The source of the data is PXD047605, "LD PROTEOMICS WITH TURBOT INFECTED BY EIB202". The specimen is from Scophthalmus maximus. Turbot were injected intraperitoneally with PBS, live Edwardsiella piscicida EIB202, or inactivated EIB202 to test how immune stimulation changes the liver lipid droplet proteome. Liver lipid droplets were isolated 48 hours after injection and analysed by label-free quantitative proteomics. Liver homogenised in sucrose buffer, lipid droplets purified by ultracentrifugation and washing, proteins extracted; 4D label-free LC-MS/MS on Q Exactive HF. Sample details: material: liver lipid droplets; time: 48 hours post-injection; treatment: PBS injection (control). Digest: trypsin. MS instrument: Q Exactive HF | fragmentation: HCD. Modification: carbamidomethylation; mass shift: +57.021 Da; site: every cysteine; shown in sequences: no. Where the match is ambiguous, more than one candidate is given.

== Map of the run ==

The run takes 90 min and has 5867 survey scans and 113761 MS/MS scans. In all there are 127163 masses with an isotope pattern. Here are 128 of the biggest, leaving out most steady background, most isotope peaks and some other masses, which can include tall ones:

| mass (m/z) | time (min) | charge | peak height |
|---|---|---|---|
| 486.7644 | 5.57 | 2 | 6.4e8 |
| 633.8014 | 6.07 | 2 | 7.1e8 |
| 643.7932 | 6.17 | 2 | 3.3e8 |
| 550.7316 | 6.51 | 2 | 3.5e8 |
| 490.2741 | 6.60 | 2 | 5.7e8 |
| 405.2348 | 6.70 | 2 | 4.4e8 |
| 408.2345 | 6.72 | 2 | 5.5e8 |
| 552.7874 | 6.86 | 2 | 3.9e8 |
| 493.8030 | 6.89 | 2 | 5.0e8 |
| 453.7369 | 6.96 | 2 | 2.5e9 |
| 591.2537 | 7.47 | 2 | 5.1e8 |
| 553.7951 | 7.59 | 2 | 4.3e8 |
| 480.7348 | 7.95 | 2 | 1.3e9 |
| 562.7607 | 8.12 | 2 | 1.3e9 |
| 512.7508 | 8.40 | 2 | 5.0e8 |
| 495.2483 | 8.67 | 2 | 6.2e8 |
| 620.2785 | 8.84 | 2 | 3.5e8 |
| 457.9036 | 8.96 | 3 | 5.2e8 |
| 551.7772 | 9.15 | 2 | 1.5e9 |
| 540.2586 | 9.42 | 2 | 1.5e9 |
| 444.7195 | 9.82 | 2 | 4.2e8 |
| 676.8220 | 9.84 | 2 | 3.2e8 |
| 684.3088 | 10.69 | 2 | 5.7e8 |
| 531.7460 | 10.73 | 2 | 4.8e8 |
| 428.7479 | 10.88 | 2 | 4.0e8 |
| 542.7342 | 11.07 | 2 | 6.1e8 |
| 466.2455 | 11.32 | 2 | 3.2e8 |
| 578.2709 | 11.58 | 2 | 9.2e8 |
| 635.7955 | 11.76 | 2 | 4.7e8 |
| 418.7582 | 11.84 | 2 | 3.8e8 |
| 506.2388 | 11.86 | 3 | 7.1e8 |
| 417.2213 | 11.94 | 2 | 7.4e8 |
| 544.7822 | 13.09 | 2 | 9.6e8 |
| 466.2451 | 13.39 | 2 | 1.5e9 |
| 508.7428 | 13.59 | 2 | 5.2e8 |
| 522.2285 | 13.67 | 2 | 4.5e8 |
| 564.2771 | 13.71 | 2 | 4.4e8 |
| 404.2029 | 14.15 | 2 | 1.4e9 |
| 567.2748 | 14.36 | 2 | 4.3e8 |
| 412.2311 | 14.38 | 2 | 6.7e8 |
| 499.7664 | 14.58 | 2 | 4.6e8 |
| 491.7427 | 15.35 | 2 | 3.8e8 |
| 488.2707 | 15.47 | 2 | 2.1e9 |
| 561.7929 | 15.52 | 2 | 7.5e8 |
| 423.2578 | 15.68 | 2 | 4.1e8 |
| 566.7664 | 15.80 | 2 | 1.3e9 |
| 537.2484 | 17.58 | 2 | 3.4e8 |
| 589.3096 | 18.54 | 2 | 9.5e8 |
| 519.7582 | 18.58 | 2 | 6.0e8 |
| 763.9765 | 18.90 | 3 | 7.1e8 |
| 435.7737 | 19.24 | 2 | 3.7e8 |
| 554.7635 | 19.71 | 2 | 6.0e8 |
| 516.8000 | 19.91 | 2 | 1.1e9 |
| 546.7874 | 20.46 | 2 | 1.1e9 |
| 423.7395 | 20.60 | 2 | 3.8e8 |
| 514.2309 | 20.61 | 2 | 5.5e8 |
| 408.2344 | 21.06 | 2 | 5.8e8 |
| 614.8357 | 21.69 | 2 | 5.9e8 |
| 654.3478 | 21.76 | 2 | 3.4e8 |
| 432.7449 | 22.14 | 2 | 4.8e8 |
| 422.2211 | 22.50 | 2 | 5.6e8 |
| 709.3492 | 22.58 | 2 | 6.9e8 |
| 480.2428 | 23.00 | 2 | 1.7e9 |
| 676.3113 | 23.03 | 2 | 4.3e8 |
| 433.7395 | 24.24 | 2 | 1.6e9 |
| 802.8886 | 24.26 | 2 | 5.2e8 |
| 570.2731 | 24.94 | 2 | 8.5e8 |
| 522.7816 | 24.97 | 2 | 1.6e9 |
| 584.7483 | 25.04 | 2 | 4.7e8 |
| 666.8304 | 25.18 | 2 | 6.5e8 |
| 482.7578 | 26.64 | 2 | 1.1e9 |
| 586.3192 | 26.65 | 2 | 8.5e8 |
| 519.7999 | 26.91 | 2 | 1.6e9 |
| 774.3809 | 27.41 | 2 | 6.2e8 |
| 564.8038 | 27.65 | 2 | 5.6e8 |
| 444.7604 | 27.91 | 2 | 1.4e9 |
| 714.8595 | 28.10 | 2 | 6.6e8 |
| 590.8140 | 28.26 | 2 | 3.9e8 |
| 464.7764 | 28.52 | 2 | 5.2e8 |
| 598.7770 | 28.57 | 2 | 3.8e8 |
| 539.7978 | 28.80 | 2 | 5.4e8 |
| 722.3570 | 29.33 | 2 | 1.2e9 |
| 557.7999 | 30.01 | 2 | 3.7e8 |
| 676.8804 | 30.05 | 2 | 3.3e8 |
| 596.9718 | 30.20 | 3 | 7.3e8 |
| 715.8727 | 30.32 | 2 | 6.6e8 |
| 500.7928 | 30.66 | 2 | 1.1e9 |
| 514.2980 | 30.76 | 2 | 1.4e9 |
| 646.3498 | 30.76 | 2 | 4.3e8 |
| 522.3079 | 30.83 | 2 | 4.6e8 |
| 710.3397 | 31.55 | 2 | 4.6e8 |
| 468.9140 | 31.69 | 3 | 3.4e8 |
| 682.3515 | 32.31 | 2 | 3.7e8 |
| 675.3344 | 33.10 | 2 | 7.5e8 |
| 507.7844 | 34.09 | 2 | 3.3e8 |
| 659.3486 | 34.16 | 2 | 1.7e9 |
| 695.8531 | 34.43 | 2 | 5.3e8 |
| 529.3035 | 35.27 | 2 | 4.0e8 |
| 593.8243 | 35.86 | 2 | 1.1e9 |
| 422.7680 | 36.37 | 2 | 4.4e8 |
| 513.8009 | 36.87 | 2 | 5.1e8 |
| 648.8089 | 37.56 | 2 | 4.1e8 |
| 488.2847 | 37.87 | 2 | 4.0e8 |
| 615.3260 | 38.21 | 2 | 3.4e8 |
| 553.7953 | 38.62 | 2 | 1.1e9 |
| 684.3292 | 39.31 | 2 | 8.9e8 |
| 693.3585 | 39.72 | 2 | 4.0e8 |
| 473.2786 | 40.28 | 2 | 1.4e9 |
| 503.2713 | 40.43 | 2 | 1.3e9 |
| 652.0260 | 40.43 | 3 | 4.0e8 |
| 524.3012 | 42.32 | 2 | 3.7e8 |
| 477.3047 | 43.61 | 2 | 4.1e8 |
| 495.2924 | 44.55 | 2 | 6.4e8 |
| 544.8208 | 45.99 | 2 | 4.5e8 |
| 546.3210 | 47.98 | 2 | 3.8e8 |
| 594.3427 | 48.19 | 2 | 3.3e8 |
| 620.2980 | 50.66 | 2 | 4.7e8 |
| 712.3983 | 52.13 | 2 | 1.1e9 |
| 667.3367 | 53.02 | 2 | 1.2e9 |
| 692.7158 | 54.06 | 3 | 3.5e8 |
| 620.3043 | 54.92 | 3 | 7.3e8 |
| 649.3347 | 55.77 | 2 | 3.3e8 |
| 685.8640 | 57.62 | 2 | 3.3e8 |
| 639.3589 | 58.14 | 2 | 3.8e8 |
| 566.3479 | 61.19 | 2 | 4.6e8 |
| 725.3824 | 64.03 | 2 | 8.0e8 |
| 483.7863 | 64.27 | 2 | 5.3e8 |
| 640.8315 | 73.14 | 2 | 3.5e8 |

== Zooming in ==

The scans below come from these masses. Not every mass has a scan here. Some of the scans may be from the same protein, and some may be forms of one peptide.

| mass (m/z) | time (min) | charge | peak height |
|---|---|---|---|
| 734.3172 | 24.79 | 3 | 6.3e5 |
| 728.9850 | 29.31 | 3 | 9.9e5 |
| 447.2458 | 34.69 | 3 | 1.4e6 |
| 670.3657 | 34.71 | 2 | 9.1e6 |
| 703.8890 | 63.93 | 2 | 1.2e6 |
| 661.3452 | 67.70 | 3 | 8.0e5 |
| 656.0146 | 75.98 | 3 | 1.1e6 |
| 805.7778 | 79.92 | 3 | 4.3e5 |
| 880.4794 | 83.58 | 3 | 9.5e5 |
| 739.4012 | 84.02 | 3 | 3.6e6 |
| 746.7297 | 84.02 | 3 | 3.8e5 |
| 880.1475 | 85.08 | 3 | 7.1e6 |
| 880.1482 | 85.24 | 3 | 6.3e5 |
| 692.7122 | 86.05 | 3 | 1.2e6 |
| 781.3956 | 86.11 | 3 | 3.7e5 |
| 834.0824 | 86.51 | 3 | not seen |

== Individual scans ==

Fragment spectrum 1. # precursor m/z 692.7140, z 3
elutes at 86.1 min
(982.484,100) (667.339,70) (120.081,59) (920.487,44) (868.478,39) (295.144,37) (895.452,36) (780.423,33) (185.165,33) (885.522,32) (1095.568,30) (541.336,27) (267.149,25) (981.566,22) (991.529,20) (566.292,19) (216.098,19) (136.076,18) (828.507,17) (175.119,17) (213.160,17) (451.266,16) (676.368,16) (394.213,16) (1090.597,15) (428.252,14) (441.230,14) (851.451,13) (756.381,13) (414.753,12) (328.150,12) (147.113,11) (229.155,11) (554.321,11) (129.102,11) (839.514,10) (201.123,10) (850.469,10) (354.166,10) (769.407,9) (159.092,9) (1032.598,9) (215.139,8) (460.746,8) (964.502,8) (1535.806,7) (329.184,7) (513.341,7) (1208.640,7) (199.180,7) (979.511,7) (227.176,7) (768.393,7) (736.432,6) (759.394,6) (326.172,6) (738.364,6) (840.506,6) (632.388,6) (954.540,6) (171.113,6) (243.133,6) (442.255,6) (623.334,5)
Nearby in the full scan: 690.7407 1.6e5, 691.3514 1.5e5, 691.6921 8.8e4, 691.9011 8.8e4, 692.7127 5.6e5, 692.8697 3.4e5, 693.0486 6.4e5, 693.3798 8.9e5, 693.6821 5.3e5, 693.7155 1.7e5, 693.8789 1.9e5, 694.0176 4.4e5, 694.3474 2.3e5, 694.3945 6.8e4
Suggested sequence: LVSQIPTEILSDITDYIR, probability 0.99
Source protein: Apolipoprotein Bb, tandem duplicate 1 (apobb.1, A0A8D3B725)
Labelled peaks: {"y8": 982.484, "y5": 667.339, "b8": 868.478, "y7": 895.452, "y6": 780.423, "a2": 185.165, "y9": 1095.568, "b5": 541.336, "b9": 981.566, "y4": 566.292, "int SQ": 216.098, "imm Y": 136.076, "y1": 175.119, "b2": 213.160, "y3": 451.266, "b4": 428.252, "b8-NH3": 851.451, "int PTE": 328.150, "int PTEIL": 554.321, "int LS": 201.123, "b8-H2O": 850.469, "int IT": 215.139, "y13": 1535.806, "int SQI": 329.184, "a5": 513.341, "y10": 1208.640, "int IL-CO": 199.180, "int IL": 227.176, "y13 2+": 768.393, "y13-H2O 2+": 759.394, "int EI": 243.133}

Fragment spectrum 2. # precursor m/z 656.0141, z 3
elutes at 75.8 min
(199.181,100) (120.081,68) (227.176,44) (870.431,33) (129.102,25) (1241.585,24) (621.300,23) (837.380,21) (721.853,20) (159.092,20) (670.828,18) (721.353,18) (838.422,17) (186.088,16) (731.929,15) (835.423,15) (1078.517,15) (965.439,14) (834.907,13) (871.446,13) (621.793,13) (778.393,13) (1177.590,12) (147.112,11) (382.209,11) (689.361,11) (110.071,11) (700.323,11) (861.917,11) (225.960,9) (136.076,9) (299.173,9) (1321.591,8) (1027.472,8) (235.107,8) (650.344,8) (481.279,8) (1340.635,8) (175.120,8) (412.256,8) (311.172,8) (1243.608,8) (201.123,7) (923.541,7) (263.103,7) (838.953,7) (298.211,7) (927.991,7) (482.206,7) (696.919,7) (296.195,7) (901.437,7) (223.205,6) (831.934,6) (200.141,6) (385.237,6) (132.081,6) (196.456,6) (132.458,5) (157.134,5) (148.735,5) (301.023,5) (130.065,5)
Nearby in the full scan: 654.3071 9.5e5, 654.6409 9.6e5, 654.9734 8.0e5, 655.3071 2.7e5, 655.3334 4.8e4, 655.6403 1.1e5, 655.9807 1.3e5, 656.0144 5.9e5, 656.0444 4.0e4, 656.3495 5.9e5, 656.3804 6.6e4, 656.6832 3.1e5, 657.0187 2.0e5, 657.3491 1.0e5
Suggested sequence: LLANLTVYIQHFAGMM[Oxidation]K, probability 0.50; or LLANLTVYIQHFAGM[Oxidation]MK, probability 0.45
The fragments leave the site open.
Source protein: Apolipoprotein Bb, tandem duplicate 1 (apobb.1, A0A8D3B725)
Labelled peaks for the first candidate: {"a2": 199.181, "imm F": 120.081, "b2": 227.176, "y15 2+": 870.431, "y1-H2O": 129.102, "y10": 1241.585, "y10 2+": 621.300, "y7": 837.380, "y12 2+ isotope": 721.853, "y11 2+": 670.828, "y12 2+": 721.353, "int AN": 186.088, "y9": 1078.517, "y8": 965.439, "y14 2+": 834.907, "y10-CH4SO": 1177.590, "y1": 147.112, "imm H": 110.071, "y6": 700.323, "y15-NH3 2+": 861.917, "imm Y": 136.076, "int LAN": 299.173, "precursor-NH3 3+": 650.344, "y11": 1340.635, "b4": 412.256, "int TV": 201.123, "b3": 298.211, "y4": 482.206, "y8-CH4SO": 901.437}

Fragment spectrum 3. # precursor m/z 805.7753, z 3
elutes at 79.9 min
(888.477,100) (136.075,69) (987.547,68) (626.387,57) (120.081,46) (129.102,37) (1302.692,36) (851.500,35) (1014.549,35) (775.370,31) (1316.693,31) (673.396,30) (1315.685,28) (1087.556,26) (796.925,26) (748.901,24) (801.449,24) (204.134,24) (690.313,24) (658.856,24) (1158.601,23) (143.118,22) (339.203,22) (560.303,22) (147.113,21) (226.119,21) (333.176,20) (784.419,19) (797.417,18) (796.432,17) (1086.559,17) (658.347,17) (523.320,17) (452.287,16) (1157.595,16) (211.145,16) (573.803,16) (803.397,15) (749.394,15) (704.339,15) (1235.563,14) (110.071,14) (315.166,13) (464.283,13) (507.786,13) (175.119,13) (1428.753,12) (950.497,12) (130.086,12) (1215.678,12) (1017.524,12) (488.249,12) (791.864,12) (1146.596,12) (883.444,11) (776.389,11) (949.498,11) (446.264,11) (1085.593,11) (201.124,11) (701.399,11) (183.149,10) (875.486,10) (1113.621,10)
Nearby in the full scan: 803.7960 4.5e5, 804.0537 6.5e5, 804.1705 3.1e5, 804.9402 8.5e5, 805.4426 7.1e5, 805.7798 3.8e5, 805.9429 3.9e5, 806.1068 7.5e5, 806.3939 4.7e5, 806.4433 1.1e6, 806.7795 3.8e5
Suggested sequence: AKLEALPQYVSDIVSQLNIEGK, probability 0.99
Source protein: Apolipoprotein Bb, tandem duplicate 1 (apobb.1, A0A8D3B725)
Labelled peaks: {"y8": 888.477, "imm Y": 136.075, "y9": 987.547, "b6": 626.387, "y1-H2O": 129.102, "y12": 1302.692, "b8": 851.500, "b9": 1014.549, "b12 isotope": 1316.693, "y6": 673.396, "b12": 1315.685, "y7": 801.449, "y2": 204.134, "int PQYVSD": 690.313, "int LPQ": 339.203, "y5": 560.303, "y1": 147.113, "int PQ": 226.119, "y3": 333.176, "y7-NH3": 784.419, "b12 2+": 658.347, "int LP": 211.145, "y3-H2O": 315.166, "b9 2+": 507.786, "b13": 1428.753, "y1-NH3": 130.086, "int PQYV": 488.249, "y4": 446.264, "int LP-CO": 183.149, "b10": 1113.621}

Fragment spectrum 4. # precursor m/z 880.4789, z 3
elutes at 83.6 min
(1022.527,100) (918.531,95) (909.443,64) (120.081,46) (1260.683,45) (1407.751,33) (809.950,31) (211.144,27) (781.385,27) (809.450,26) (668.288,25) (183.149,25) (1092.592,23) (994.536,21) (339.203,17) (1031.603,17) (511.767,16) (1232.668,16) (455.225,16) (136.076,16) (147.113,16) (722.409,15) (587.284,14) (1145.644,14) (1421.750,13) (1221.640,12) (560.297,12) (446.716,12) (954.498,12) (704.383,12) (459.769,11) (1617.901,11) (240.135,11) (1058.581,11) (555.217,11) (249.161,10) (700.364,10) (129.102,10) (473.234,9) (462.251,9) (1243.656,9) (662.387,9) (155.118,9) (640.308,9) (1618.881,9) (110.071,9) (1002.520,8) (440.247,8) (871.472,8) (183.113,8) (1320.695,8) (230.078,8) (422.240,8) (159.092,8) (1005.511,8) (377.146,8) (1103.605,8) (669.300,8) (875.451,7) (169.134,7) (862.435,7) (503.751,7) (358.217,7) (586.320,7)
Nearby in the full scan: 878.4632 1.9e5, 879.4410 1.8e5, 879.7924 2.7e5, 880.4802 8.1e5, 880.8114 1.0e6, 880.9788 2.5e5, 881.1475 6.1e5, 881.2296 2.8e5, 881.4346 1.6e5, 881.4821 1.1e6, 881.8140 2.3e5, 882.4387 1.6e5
Suggested sequence: NTDSHIIQIPLFN[Deamidated]NLPVFLESVK, probability 0.80; or NTDSHIIQIPLFNN[Deamidated]LPVFLESVK, probability 0.20
The fragments leave the site open.
Source protein: Apolipoprotein Bb, tandem duplicate 1 (apobb.1, A0A8D3B725)
Labelled peaks for the first candidate: {"b9": 1022.527, "y8": 918.531, "b8": 909.443, "imm F": 120.081, "y11": 1260.683, "y12": 1407.751, "y14 2+ isotope": 809.950, "int IP": 211.144, "b7": 781.385, "y14 2+": 809.450, "int IP-CO": 183.149, "a9": 994.536, "int QIP": 339.203, "b9 2+": 511.767, "b11": 1232.668, "b8 2+": 455.225, "y1": 147.113, "y6": 722.409, "int PLFN[Deamidated]N": 587.284, "b10 2+": 560.297, "b8-NH3 2+": 446.716, "y12 2+": 704.383, "y8 2+": 459.769, "y14": 1617.901, "b5": 555.217, "int PLFN[Deamidated]NL": 700.364, "y1-H2O": 129.102, "y11-NH3": 1243.656, "imm H": 110.071, "int N[Deamidated]N": 230.078, "int FN[Deamidated]N": 377.146, "int PVFLE": 586.320}

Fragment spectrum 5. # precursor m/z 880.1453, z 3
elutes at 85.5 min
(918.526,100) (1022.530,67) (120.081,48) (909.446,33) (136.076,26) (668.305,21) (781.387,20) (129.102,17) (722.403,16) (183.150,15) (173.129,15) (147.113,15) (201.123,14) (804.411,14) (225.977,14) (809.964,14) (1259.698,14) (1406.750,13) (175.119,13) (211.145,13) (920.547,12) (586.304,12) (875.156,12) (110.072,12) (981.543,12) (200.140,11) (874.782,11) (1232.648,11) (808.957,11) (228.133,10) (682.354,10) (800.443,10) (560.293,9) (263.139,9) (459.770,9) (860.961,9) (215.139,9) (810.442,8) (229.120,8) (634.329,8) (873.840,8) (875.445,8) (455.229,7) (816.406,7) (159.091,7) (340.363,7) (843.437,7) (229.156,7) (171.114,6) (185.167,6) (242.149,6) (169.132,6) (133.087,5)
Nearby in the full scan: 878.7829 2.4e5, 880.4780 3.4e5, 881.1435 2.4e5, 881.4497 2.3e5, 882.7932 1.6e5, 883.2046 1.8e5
Suggested sequence: NTDSHIIQIPLFNNLPVFLESVK, probability 0.99
Source protein: Apolipoprotein Bb, tandem duplicate 1 (apobb.1, A0A8D3B725)
Labelled peaks: {"y8": 918.526, "b9": 1022.530, "imm F": 120.081, "b8": 909.446, "b6": 668.305, "b7": 781.387, "y1-H2O": 129.102, "y6": 722.403, "int IP-CO": 183.150, "y1": 147.113, "b14 2+": 804.411, "y11": 1259.698, "y12": 1406.750, "int IP": 211.145, "imm H": 110.072, "int NL-CO": 200.140, "b11": 1232.648, "y14 2+": 808.957, "int NL": 228.133, "y14-NH3 2+": 800.443, "b10 2+": 560.293, "y8 2+": 459.770, "b15 2+": 860.961, "b8 2+": 455.229, "y2-NH3": 229.156, "int IQ": 242.149}

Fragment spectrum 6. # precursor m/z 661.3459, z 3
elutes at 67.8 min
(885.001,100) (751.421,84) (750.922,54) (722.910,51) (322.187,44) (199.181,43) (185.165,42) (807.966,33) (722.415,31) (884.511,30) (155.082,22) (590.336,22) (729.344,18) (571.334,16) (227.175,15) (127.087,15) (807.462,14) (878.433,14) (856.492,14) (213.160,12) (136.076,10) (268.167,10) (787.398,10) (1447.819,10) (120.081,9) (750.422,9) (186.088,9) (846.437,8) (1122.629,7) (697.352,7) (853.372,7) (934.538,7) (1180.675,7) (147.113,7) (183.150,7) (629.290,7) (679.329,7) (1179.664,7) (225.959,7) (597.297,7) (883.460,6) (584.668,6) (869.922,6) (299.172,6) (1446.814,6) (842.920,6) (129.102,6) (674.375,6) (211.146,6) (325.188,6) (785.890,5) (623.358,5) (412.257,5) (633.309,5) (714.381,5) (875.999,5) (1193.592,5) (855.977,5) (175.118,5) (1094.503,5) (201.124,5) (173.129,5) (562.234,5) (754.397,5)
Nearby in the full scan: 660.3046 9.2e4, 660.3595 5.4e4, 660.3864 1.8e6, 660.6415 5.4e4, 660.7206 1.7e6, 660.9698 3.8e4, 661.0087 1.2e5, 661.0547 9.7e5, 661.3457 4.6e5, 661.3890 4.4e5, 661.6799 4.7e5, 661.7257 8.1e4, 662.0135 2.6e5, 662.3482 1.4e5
Suggested sequence: LLANLTVYIQHFAGM[Oxidation]M[Oxidation]K, probability 0.99
Source protein: Apolipoprotein Bb, tandem duplicate 1 (apobb.1, A0A8D3B725)
Labelled peaks: {"a2": 199.181, "y12 2+": 729.344, "b2": 227.175, "y15 2+": 878.433, "imm Y": 136.076, "imm F": 120.081, "y15-CH4SO 2+": 846.437, "y12-CH4SO 2+": 697.352, "y7": 853.372, "y1": 147.113, "y10 2+": 629.290, "y15-NH3 2+": 869.922, "y14 2+": 842.920, "y1-H2O": 129.102, "y13 2+": 785.890, "b4": 412.257, "y9": 1094.503}

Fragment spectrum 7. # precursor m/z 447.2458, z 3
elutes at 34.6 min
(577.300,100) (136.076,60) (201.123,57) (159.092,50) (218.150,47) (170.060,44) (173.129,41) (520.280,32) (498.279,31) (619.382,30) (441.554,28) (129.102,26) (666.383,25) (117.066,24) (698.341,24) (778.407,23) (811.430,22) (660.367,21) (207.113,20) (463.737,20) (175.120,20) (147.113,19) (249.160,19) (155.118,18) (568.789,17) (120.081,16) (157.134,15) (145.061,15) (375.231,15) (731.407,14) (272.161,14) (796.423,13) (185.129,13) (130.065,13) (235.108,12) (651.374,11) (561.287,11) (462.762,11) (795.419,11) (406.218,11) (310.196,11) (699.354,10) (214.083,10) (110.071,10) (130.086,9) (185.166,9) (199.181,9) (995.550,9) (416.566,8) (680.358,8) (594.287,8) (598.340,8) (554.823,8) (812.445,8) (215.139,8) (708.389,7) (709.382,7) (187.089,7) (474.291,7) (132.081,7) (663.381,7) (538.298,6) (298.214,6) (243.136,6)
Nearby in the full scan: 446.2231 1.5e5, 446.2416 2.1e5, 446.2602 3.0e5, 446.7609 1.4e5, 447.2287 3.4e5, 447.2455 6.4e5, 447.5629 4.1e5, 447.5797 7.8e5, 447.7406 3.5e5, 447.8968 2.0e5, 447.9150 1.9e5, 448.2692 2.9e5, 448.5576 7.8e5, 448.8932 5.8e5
Suggested sequence: GSSIAILHDIDAK, probability 0.99
Source protein: Apolipoprotein Bb, tandem duplicate 1 (apobb.1, A0A8D3B725)
Labelled peaks: {"y2-NH3": 201.123, "y2": 218.150, "y9 2+": 498.279, "y1-H2O": 129.102, "a2": 117.066, "y6": 698.341, "y7": 811.430, "y1": 147.113, "b2": 145.061, "int SIA": 272.161, "y5": 561.287, "y8 2+": 462.762, "y7 2+": 406.218, "b3-H2O": 214.083, "imm H": 110.071, "y1-NH3": 130.086, "y9": 995.550, "y11 2+": 598.340, "y10 2+": 554.823, "int IAI": 298.214}

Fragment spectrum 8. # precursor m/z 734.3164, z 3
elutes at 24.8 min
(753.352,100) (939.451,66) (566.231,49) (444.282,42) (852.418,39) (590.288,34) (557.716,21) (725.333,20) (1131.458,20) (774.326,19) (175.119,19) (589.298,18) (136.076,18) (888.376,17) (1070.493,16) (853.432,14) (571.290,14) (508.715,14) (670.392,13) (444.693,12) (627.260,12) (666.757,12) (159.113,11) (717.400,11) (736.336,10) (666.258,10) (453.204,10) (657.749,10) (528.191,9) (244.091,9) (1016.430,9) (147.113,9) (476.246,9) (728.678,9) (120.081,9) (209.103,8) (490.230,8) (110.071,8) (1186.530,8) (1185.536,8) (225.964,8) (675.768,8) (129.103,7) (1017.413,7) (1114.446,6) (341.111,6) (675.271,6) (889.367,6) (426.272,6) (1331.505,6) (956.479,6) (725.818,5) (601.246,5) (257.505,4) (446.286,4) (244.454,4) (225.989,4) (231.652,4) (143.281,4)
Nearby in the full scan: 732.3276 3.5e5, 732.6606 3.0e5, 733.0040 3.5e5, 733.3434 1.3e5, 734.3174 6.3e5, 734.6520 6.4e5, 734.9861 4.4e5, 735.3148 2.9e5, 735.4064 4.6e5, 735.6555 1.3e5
Suggested sequence: M[Oxidation]NEHVFNQDMSVYNTAER, probability 0.99
Source protein: Apolipoprotein Bb, tandem duplicate 1 (apobb.1, A0A8D3B725)
Labelled peaks: {"y6": 753.352, "y8": 939.451, "b9 2+": 566.231, "y7": 852.418, "y5": 590.288, "b9-NH3 2+": 557.716, "b9": 1131.458, "b6": 774.326, "y1": 175.119, "imm Y": 136.076, "b7": 888.376, "y9": 1070.493, "b8 2+": 508.715, "b7 2+": 444.693, "b5": 627.260, "b11-NH3 2+": 666.757, "y6-NH3": 736.336, "b11-H2O 2+": 666.258, "b4": 528.191, "int NE": 244.091, "b8": 1016.430, "y4": 476.246, "imm F": 120.081, "imm H": 110.071, "y10 isotope": 1186.530, "y10": 1185.536, "b11 2+ isotope": 675.768, "b9-NH3": 1114.446, "b11 2+": 675.271, "b11-H2O": 1331.505}

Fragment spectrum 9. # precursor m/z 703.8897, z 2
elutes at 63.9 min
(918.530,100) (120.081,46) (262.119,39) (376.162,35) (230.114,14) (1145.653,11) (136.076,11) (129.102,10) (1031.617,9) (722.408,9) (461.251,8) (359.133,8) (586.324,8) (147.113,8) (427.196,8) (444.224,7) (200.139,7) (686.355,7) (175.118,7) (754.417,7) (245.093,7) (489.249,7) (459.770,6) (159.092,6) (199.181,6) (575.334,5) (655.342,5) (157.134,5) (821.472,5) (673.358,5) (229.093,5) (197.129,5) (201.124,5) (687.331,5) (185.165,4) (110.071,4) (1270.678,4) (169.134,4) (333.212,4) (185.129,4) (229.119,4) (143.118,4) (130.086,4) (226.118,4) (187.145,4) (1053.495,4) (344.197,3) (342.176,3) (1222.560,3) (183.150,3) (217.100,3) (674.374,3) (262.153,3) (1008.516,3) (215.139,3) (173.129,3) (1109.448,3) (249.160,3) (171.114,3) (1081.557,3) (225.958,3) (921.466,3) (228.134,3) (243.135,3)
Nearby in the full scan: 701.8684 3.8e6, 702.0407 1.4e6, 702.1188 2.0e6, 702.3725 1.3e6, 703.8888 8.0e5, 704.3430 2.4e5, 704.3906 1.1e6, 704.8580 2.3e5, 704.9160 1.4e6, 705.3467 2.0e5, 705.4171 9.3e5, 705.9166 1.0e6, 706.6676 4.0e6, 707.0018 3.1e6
Relative to scan 5, the neutral mass is about 1231.65 Da lighter. The peaks in common include scan 5's y1, y6, y8 and y8 2+.
Suggested sequence: FNNLPVFLESVK, probability 0.99
Source protein: Apolipoprotein Bb, tandem duplicate 1 (apobb.1, A0A8D3B725)
Labelled peaks: {"y8": 918.530, "imm F": 120.081, "b2": 262.119, "b3": 376.162, "y10": 1145.653, "y1-H2O": 129.102, "y9": 1031.617, "y6": 722.408, "a4": 461.251, "b3-NH3": 359.133, "int PVFLE": 586.324, "y1": 147.113, "int NL-CO": 200.139, "b2-NH3": 245.093, "b4": 489.249, "y8 2+": 459.770, "y5": 575.334, "y7": 821.472, "int PVFLES": 673.358, "int NN": 229.093, "int PV": 197.129, "int PV-CO": 169.134, "y3": 333.212, "y1-NH3": 130.086, "int PVF": 344.197, "int NNL": 342.176, "int LE-CO": 215.139, "int NL": 228.134, "int LE": 243.135}

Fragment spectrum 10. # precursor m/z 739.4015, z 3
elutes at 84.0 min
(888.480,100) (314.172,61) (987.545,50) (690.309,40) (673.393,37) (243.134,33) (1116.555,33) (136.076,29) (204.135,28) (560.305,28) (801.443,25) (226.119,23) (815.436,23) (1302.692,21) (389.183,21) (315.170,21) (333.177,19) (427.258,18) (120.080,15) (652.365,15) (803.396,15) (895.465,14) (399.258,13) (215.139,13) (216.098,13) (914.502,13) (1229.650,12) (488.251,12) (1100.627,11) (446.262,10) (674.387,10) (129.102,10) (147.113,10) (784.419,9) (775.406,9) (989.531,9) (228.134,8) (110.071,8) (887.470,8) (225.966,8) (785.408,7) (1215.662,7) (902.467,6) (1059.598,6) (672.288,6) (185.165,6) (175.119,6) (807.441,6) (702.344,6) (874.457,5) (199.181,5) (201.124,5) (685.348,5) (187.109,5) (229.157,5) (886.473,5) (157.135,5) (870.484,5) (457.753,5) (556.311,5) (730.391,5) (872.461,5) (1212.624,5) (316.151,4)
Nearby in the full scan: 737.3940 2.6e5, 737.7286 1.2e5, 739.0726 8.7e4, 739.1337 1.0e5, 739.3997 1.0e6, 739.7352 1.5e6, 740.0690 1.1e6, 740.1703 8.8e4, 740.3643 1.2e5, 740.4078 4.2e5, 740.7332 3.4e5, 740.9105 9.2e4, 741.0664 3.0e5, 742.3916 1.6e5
Relative to scan 3, this peptide measures about 199.12 Da lighter. Shared peaks include scan 3's y3, y4, y5, y6, y7, y8, y9 and y12. Moved by the same mass: that scan's b6 to 427.258 (b4 here), b8 to 652.365 (b6 here), b9 to 815.436 (b7 here), b10 to 914.502 (b8 here), b12 to 1116.555 (b10 here).
Suggested sequence: LEALPQYVSDIVSQLNIEGK, probability 0.99
Source protein: Apolipoprotein Bb, tandem duplicate 1 (apobb.1, A0A8D3B725)
Labelled peaks: {"y8": 888.480, "b3": 314.172, "y9": 987.545, "int PQYVSD": 690.309, "y6": 673.393, "b2": 243.134, "b10": 1116.555, "imm Y": 136.076, "y2": 204.135, "y5": 560.305, "y7": 801.443, "int PQ": 226.119, "b7": 815.436, "y12": 1302.692, "int PQY": 389.183, "y3-H2O": 315.170, "y3": 333.177, "b4": 427.258, "b6": 652.365, "y16 2+": 895.465, "a4": 399.258, "a2": 215.139, "int SQ": 216.098, "b8": 914.502, "b11": 1229.650, "int PQYV": 488.251, "y10": 1100.627, "y4": 446.262, "y1-H2O": 129.102, "y1": 147.113, "y7-NH3": 784.419, "int LN": 228.134, "y11": 1215.662, "y2-NH3": 187.109, "y16-H2O 2+": 886.473, "b11-NH3": 1212.624, "y3-NH3": 316.151}

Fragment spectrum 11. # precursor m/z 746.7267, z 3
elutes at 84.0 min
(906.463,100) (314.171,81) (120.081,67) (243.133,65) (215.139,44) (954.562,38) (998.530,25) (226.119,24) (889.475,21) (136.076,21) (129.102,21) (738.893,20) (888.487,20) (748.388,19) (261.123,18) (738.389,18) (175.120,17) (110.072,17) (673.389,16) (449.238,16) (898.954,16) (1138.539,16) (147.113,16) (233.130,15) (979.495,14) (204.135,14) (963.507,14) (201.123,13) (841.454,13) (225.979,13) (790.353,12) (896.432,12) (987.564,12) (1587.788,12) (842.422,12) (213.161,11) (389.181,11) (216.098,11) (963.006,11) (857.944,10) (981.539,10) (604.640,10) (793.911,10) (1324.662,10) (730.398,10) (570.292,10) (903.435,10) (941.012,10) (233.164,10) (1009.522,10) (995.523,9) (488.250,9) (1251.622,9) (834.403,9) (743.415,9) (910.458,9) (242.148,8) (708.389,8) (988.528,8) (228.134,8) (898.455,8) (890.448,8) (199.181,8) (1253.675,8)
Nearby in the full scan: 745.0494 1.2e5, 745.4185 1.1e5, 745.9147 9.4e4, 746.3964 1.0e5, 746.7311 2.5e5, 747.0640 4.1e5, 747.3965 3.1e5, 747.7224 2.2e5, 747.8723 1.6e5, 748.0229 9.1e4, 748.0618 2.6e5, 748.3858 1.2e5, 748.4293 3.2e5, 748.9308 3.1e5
Relative to scan 10, this peptide measures about 21.98 Da heavier. The peaks in common include that scan's b2, b3, y1, y2, y6 and y8. Shifted by that mass, divided by the ion's charge: scan 10's b10 to 1138.539, b11 to 1251.622, y12 to 1324.662, y16 2+ to 906.463.
Suggested sequence: LEALPQYVSDIVSQLNIEGK plus a sodium ion in place of a proton (+21.982 Da), site not determined, probability 0.90
Source protein: Apolipoprotein Bb, tandem duplicate 1 (apobb.1, A0A8D3B725)
Labelled peaks: {"y16 2+": 906.463, "b3": 314.171, "b2": 243.133, "a2": 215.139, "y18 2+": 998.530, "int PQ": 226.119, "imm Y": 136.076, "y1-H2O": 129.102, "y8": 888.487, "y6": 673.389, "b10": 1138.539, "y1": 147.113, "y2": 204.135, "y17 2+ isotope": 963.507, "int IV": 213.161, "int PQY": 389.181, "int SQ": 216.098, "y17 2+": 963.006, "y15 2+": 857.944, "y14 2+": 793.911, "y12": 1324.662, "int PQYV": 488.250, "b11": 1251.622, "int LN": 228.134}

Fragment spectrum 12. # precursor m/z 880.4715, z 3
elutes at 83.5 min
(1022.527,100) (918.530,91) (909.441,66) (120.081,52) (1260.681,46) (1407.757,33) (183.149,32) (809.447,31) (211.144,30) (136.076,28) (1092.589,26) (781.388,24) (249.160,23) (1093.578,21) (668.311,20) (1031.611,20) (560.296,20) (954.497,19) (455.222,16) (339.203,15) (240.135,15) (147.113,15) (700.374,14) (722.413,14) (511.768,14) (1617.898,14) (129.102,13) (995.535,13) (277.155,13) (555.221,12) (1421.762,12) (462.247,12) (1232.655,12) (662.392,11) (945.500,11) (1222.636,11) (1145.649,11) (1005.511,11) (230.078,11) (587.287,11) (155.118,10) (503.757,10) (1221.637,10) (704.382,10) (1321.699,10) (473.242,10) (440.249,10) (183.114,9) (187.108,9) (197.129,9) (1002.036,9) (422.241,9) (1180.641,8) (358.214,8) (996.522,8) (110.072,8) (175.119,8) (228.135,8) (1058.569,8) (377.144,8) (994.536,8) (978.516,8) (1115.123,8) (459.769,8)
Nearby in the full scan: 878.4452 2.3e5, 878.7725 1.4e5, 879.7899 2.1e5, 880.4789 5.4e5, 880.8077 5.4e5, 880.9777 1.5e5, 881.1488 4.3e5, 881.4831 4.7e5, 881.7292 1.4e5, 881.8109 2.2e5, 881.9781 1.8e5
Relative to scan 5, the neutral mass is about 0.98 Da heavier. Recurring here: that scan's b8 2+, b9, b10 2+, b11, y1, y6, y8 and y8 2+. Shifted by that mass, divided by the ion's charge: that scan's y11 to 1260.681, y12 to 1407.757, y14 2+ to 809.447.
Suggested sequence: NTDSHIIQIPLFN[Deamidated]NLPVFLESVK, probability 0.85; or NTDSHIIQIPLFNN[Deamidated]LPVFLESVK, probability 0.10
The fragments leave the site open.
Source protein: Apolipoprotein Bb, tandem duplicate 1 (apobb.1, A0A8D3B725)
Labelled peaks for the first candidate: {"b9": 1022.527, "y8": 918.530, "b8": 909.441, "imm F": 120.081, "y11": 1260.681, "y12": 1407.757, "int IP-CO": 183.149, "y14 2+": 809.447, "int IP": 211.144, "b7": 781.388, "b6": 668.311, "y9": 1031.611, "b10 2+": 560.296, "b8 2+": 455.222, "int QIP": 339.203, "y1": 147.113, "y6": 722.413, "b9 2+": 511.768, "y14": 1617.898, "y1-H2O": 129.102, "b5": 555.221, "y4": 462.247, "b11": 1232.655, "y10": 1145.649, "b9-NH3": 1005.511, "int N[Deamidated]N": 230.078, "int PLFN[Deamidated]N": 587.287, "y12 2+": 704.382, "int PLFN[Deamidated]": 473.242, "int SV": 187.108, "int PV": 197.129, "int PLF": 358.214, "imm H": 110.072, "int NL": 228.135, "int FN[Deamidated]N": 377.144, "a9": 994.536, "y8 2+": 459.769}

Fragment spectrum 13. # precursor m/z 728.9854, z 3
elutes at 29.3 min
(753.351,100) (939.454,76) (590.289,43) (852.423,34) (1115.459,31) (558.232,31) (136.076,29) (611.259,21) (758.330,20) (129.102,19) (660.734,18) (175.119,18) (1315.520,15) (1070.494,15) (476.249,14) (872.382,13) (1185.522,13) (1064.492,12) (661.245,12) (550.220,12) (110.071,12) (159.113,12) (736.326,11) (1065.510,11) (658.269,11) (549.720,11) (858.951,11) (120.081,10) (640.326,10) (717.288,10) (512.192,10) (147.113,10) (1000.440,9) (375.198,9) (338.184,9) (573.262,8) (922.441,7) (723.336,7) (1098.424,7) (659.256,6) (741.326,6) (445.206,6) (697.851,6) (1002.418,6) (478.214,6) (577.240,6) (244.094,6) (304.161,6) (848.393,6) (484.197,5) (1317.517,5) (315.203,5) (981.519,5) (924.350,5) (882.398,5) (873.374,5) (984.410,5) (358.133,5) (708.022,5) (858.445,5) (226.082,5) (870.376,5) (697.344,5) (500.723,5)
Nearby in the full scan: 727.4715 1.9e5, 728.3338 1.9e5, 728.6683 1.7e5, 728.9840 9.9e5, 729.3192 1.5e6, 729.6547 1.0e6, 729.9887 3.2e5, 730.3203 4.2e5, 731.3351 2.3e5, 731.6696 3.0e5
Compared with scan 8, this peptide measures about 15.99 Da lighter. The peaks in common include that scan's y1, y4, y5, y6, y7, y8, y9 and y10. Shifted by that mass: scan 8's b4 to 512.192, b5 to 611.259, b6 to 758.330, b7 to 872.382, b8 to 1000.440.
Suggested sequence: MNEHVFNQDMSVYNTAER, probability 0.99
Source protein: Apolipoprotein Bb, tandem duplicate 1 (apobb.1, A0A8D3B725)
Labelled peaks: {"y6": 753.351, "y8": 939.454, "y5": 590.289, "y7": 852.423, "b9": 1115.459, "b9 2+": 558.232, "imm Y": 136.076, "b5": 611.259, "b6": 758.330, "y1": 175.119, "b11-H2O": 1315.520, "y9": 1070.494, "y4": 476.249, "b7": 872.382, "y10": 1185.522, "b9-NH3 2+ isotope": 550.220, "imm H": 110.071, "y6-NH3": 736.326, "b11-H2O 2+": 658.269, "b9-NH3 2+": 549.720, "imm F": 120.081, "b4": 512.192, "b8": 1000.440, "y3": 375.198, "y5-NH3": 573.262, "b9-NH3": 1098.424, "int NE": 244.094, "y2": 304.161, "a4": 484.197, "int NQD": 358.133, "int NE-H2O": 226.082, "b8 2+": 500.723}

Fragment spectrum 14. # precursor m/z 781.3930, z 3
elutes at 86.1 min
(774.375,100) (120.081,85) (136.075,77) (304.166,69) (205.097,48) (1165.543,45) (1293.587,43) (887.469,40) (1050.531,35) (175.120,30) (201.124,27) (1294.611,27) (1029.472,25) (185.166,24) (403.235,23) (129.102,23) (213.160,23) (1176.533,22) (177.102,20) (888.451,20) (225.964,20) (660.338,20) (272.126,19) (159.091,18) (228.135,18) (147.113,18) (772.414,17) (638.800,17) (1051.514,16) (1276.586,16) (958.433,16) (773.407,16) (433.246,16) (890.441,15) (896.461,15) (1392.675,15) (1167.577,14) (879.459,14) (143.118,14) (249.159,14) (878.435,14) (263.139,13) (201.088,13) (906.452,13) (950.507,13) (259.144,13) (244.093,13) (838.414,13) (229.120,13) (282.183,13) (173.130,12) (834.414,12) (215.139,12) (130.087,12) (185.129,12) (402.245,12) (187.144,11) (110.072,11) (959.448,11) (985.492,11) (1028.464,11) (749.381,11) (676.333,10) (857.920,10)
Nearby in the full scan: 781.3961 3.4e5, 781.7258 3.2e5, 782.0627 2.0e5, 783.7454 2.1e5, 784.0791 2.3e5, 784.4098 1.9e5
Suggested sequence: GFVVYIAEAVQDYINNEEIR, probability 0.99
Source protein: Apolipoprotein Bb, tandem duplicate 1 (apobb.1, A0A8D3B725)
Labelled peaks: {"y6": 774.375, "imm F": 120.081, "imm Y": 136.075, "b3": 304.166, "b2": 205.097, "y9": 1165.543, "y10": 1293.587, "y7": 887.469, "y8": 1050.531, "y1": 175.120, "b4": 403.235, "a2": 177.102, "y5": 660.338, "int AEA": 272.126, "int VQ": 228.135, "y10-NH3 2+": 638.800, "y10-NH3": 1276.586, "y11": 1392.675, "b8": 879.459, "int VY": 263.139, "int AE": 201.088, "b9": 950.507, "int QD": 244.093, "int IA": 185.129}

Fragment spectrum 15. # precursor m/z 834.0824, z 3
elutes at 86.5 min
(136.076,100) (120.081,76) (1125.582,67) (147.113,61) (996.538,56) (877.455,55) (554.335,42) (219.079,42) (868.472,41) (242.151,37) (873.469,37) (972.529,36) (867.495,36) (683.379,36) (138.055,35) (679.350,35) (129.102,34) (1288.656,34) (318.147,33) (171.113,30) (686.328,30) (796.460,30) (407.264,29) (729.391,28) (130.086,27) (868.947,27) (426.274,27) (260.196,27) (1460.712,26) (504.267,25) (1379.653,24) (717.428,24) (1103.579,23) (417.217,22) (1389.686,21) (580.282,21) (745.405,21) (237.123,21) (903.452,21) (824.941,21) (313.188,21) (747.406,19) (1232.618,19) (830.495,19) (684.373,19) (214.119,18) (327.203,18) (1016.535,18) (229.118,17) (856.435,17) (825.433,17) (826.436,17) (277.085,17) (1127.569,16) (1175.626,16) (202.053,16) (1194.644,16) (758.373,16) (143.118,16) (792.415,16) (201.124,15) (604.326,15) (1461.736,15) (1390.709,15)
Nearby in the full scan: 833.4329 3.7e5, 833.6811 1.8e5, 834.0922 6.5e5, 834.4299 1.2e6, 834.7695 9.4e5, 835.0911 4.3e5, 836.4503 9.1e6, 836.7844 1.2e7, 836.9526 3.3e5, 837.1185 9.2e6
Suggested sequence: AM[Oxidation]VVYVIDTIM[Oxidation]EMVQQIDLEK, probability 0.95
Source protein: Apolipoprotein Bb, tandem duplicate 1 (apobb.1, A0A8D3B725)
Labelled peaks: {"imm Y": 136.076, "y1": 147.113, "b2": 219.079, "y7": 873.469, "y8": 972.529, "b6": 679.350, "y1-H2O": 129.102, "b3": 318.147, "y1-NH3": 130.086, "y4": 504.267, "y11": 1379.653, "y9": 1103.579, "b4": 417.217, "b5": 580.282, "y6": 745.405, "y10": 1232.618, "y7-NH3": 856.435}
Probable co-eluting peptide: VAAALFSSPPVATYEEALEFFLK (3+, m/z 834.11): b2 171.113, b3 242.151, y2 260.196, b4 313.188, y3 407.264, b5 426.274, y4 554.335, y5 683.379, b8 747.406, y6 796.460, y7 867.495, y8 996.538, y9 1125.582, y11 1389.686

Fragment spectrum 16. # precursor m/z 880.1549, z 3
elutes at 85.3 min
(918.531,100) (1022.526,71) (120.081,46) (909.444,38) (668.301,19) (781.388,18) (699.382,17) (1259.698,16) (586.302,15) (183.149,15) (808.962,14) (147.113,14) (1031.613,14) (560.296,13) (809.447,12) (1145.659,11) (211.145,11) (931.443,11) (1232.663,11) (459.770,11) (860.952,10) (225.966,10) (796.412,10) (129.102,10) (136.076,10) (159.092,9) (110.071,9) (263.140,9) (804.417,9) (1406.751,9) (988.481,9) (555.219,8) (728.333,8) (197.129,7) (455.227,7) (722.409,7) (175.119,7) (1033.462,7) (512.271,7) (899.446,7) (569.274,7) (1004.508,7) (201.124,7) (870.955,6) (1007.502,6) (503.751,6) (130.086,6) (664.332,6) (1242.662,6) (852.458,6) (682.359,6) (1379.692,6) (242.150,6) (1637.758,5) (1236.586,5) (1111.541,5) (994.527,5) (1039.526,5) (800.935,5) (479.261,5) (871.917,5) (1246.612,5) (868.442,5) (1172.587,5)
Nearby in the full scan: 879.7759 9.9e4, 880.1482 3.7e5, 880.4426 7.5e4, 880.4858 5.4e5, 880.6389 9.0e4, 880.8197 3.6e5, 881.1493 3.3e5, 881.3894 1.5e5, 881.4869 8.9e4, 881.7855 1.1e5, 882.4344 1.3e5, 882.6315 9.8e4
The same precursor as scan 5 and at about the same time. Shared peaks include scan 5's b15 2+, y1, y6, y8, y8 2+, y11, y12 and y14 2+.
Suggested sequence: NTDSHIIQIPLFNNLPVFLESVK, probability 0.90
Source protein: Apolipoprotein Bb, tandem duplicate 1 (apobb.1, A0A8D3B725)
Labelled peaks: {"y8": 918.531, "b9": 1022.526, "imm F": 120.081, "b8": 909.444, "b6": 668.301, "b7": 781.388, "int PLFNNL": 699.382, "y11": 1259.698, "int PLFNN": 586.302, "int IP-CO": 183.149, "y14 2+": 808.962, "y1": 147.113, "y9": 1031.613, "b10 2+": 560.296, "y10": 1145.659, "int IP": 211.145, "b11": 1232.663, "y8 2+": 459.770, "b15 2+": 860.952, "y1-H2O": 129.102, "imm H": 110.071, "b14 2+": 804.417, "y12": 1406.751, "b5": 555.219, "int PV": 197.129, "b8 2+": 455.227, "y6": 722.409, "b9-H2O": 1004.508, "y1-NH3": 130.086, "y11-NH3": 1242.662, "int IQ": 242.150, "a9": 994.527}

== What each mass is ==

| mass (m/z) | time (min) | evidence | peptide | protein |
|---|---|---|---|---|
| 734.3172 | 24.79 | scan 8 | M[Oxidation]NEHVFNQDMSVYNTAER | apobb.1 |
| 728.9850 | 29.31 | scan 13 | MNEHVFNQDMSVYNTAER | apobb.1 |
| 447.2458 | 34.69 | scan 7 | GSSIAILHDIDAK | apobb.1 |
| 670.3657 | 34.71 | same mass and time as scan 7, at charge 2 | GSSIAILHDIDAK | apobb.1 |
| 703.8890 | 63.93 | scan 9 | FNNLPVFLESVK | apobb.1 |
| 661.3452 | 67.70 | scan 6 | LLANLTVYIQHFAGM[Oxidation]M[Oxidation]K | apobb.1 |
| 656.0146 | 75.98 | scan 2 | LLANLTVYIQHFAGMM[Oxidation]K (site uncertain) | apobb.1 |
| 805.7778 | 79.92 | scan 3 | AKLEALPQYVSDIVSQLNIEGK | apobb.1 |
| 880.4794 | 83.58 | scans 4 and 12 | NTDSHIIQIPLFN[Deamidated]NLPVFLESVK (site uncertain) | apobb.1 |
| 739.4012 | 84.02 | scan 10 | LEALPQYVSDIVSQLNIEGK | apobb.1 |
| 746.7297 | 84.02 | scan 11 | LEALPQYVSDIVSQLNIEGK and a sodium ion in place of a proton (+21.982 Da), position not fixed by the fragments | apobb.1 |
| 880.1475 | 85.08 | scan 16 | NTDSHIIQIPLFNNLPVFLESVK | apobb.1 |
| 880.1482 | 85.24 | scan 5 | NTDSHIIQIPLFNNLPVFLESVK | apobb.1 |
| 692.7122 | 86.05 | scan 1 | LVSQIPTEILSDITDYIR | apobb.1 |
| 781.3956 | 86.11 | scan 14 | GFVVYIAEAVQDYINNEEIR | apobb.1 |
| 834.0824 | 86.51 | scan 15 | AM[Oxidation]VVYVIDTIM[Oxidation]EMVQQIDLEK | apobb.1 |

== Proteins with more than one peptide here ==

- Scans 1, 2, 3, 4, 5, 6, 7, 8, 9, 10, 11, 12, 13, 14, 15 and 16: 10 peptides of Apolipoprotein Bb, tandem duplicate 1 (apobb.1, A0A8D3B725). These scans cover residues 1881-1898, 1933-1997, 2033-2049, 2079-2099, 2102-2114 and 2160-2177 of its 3807 residues.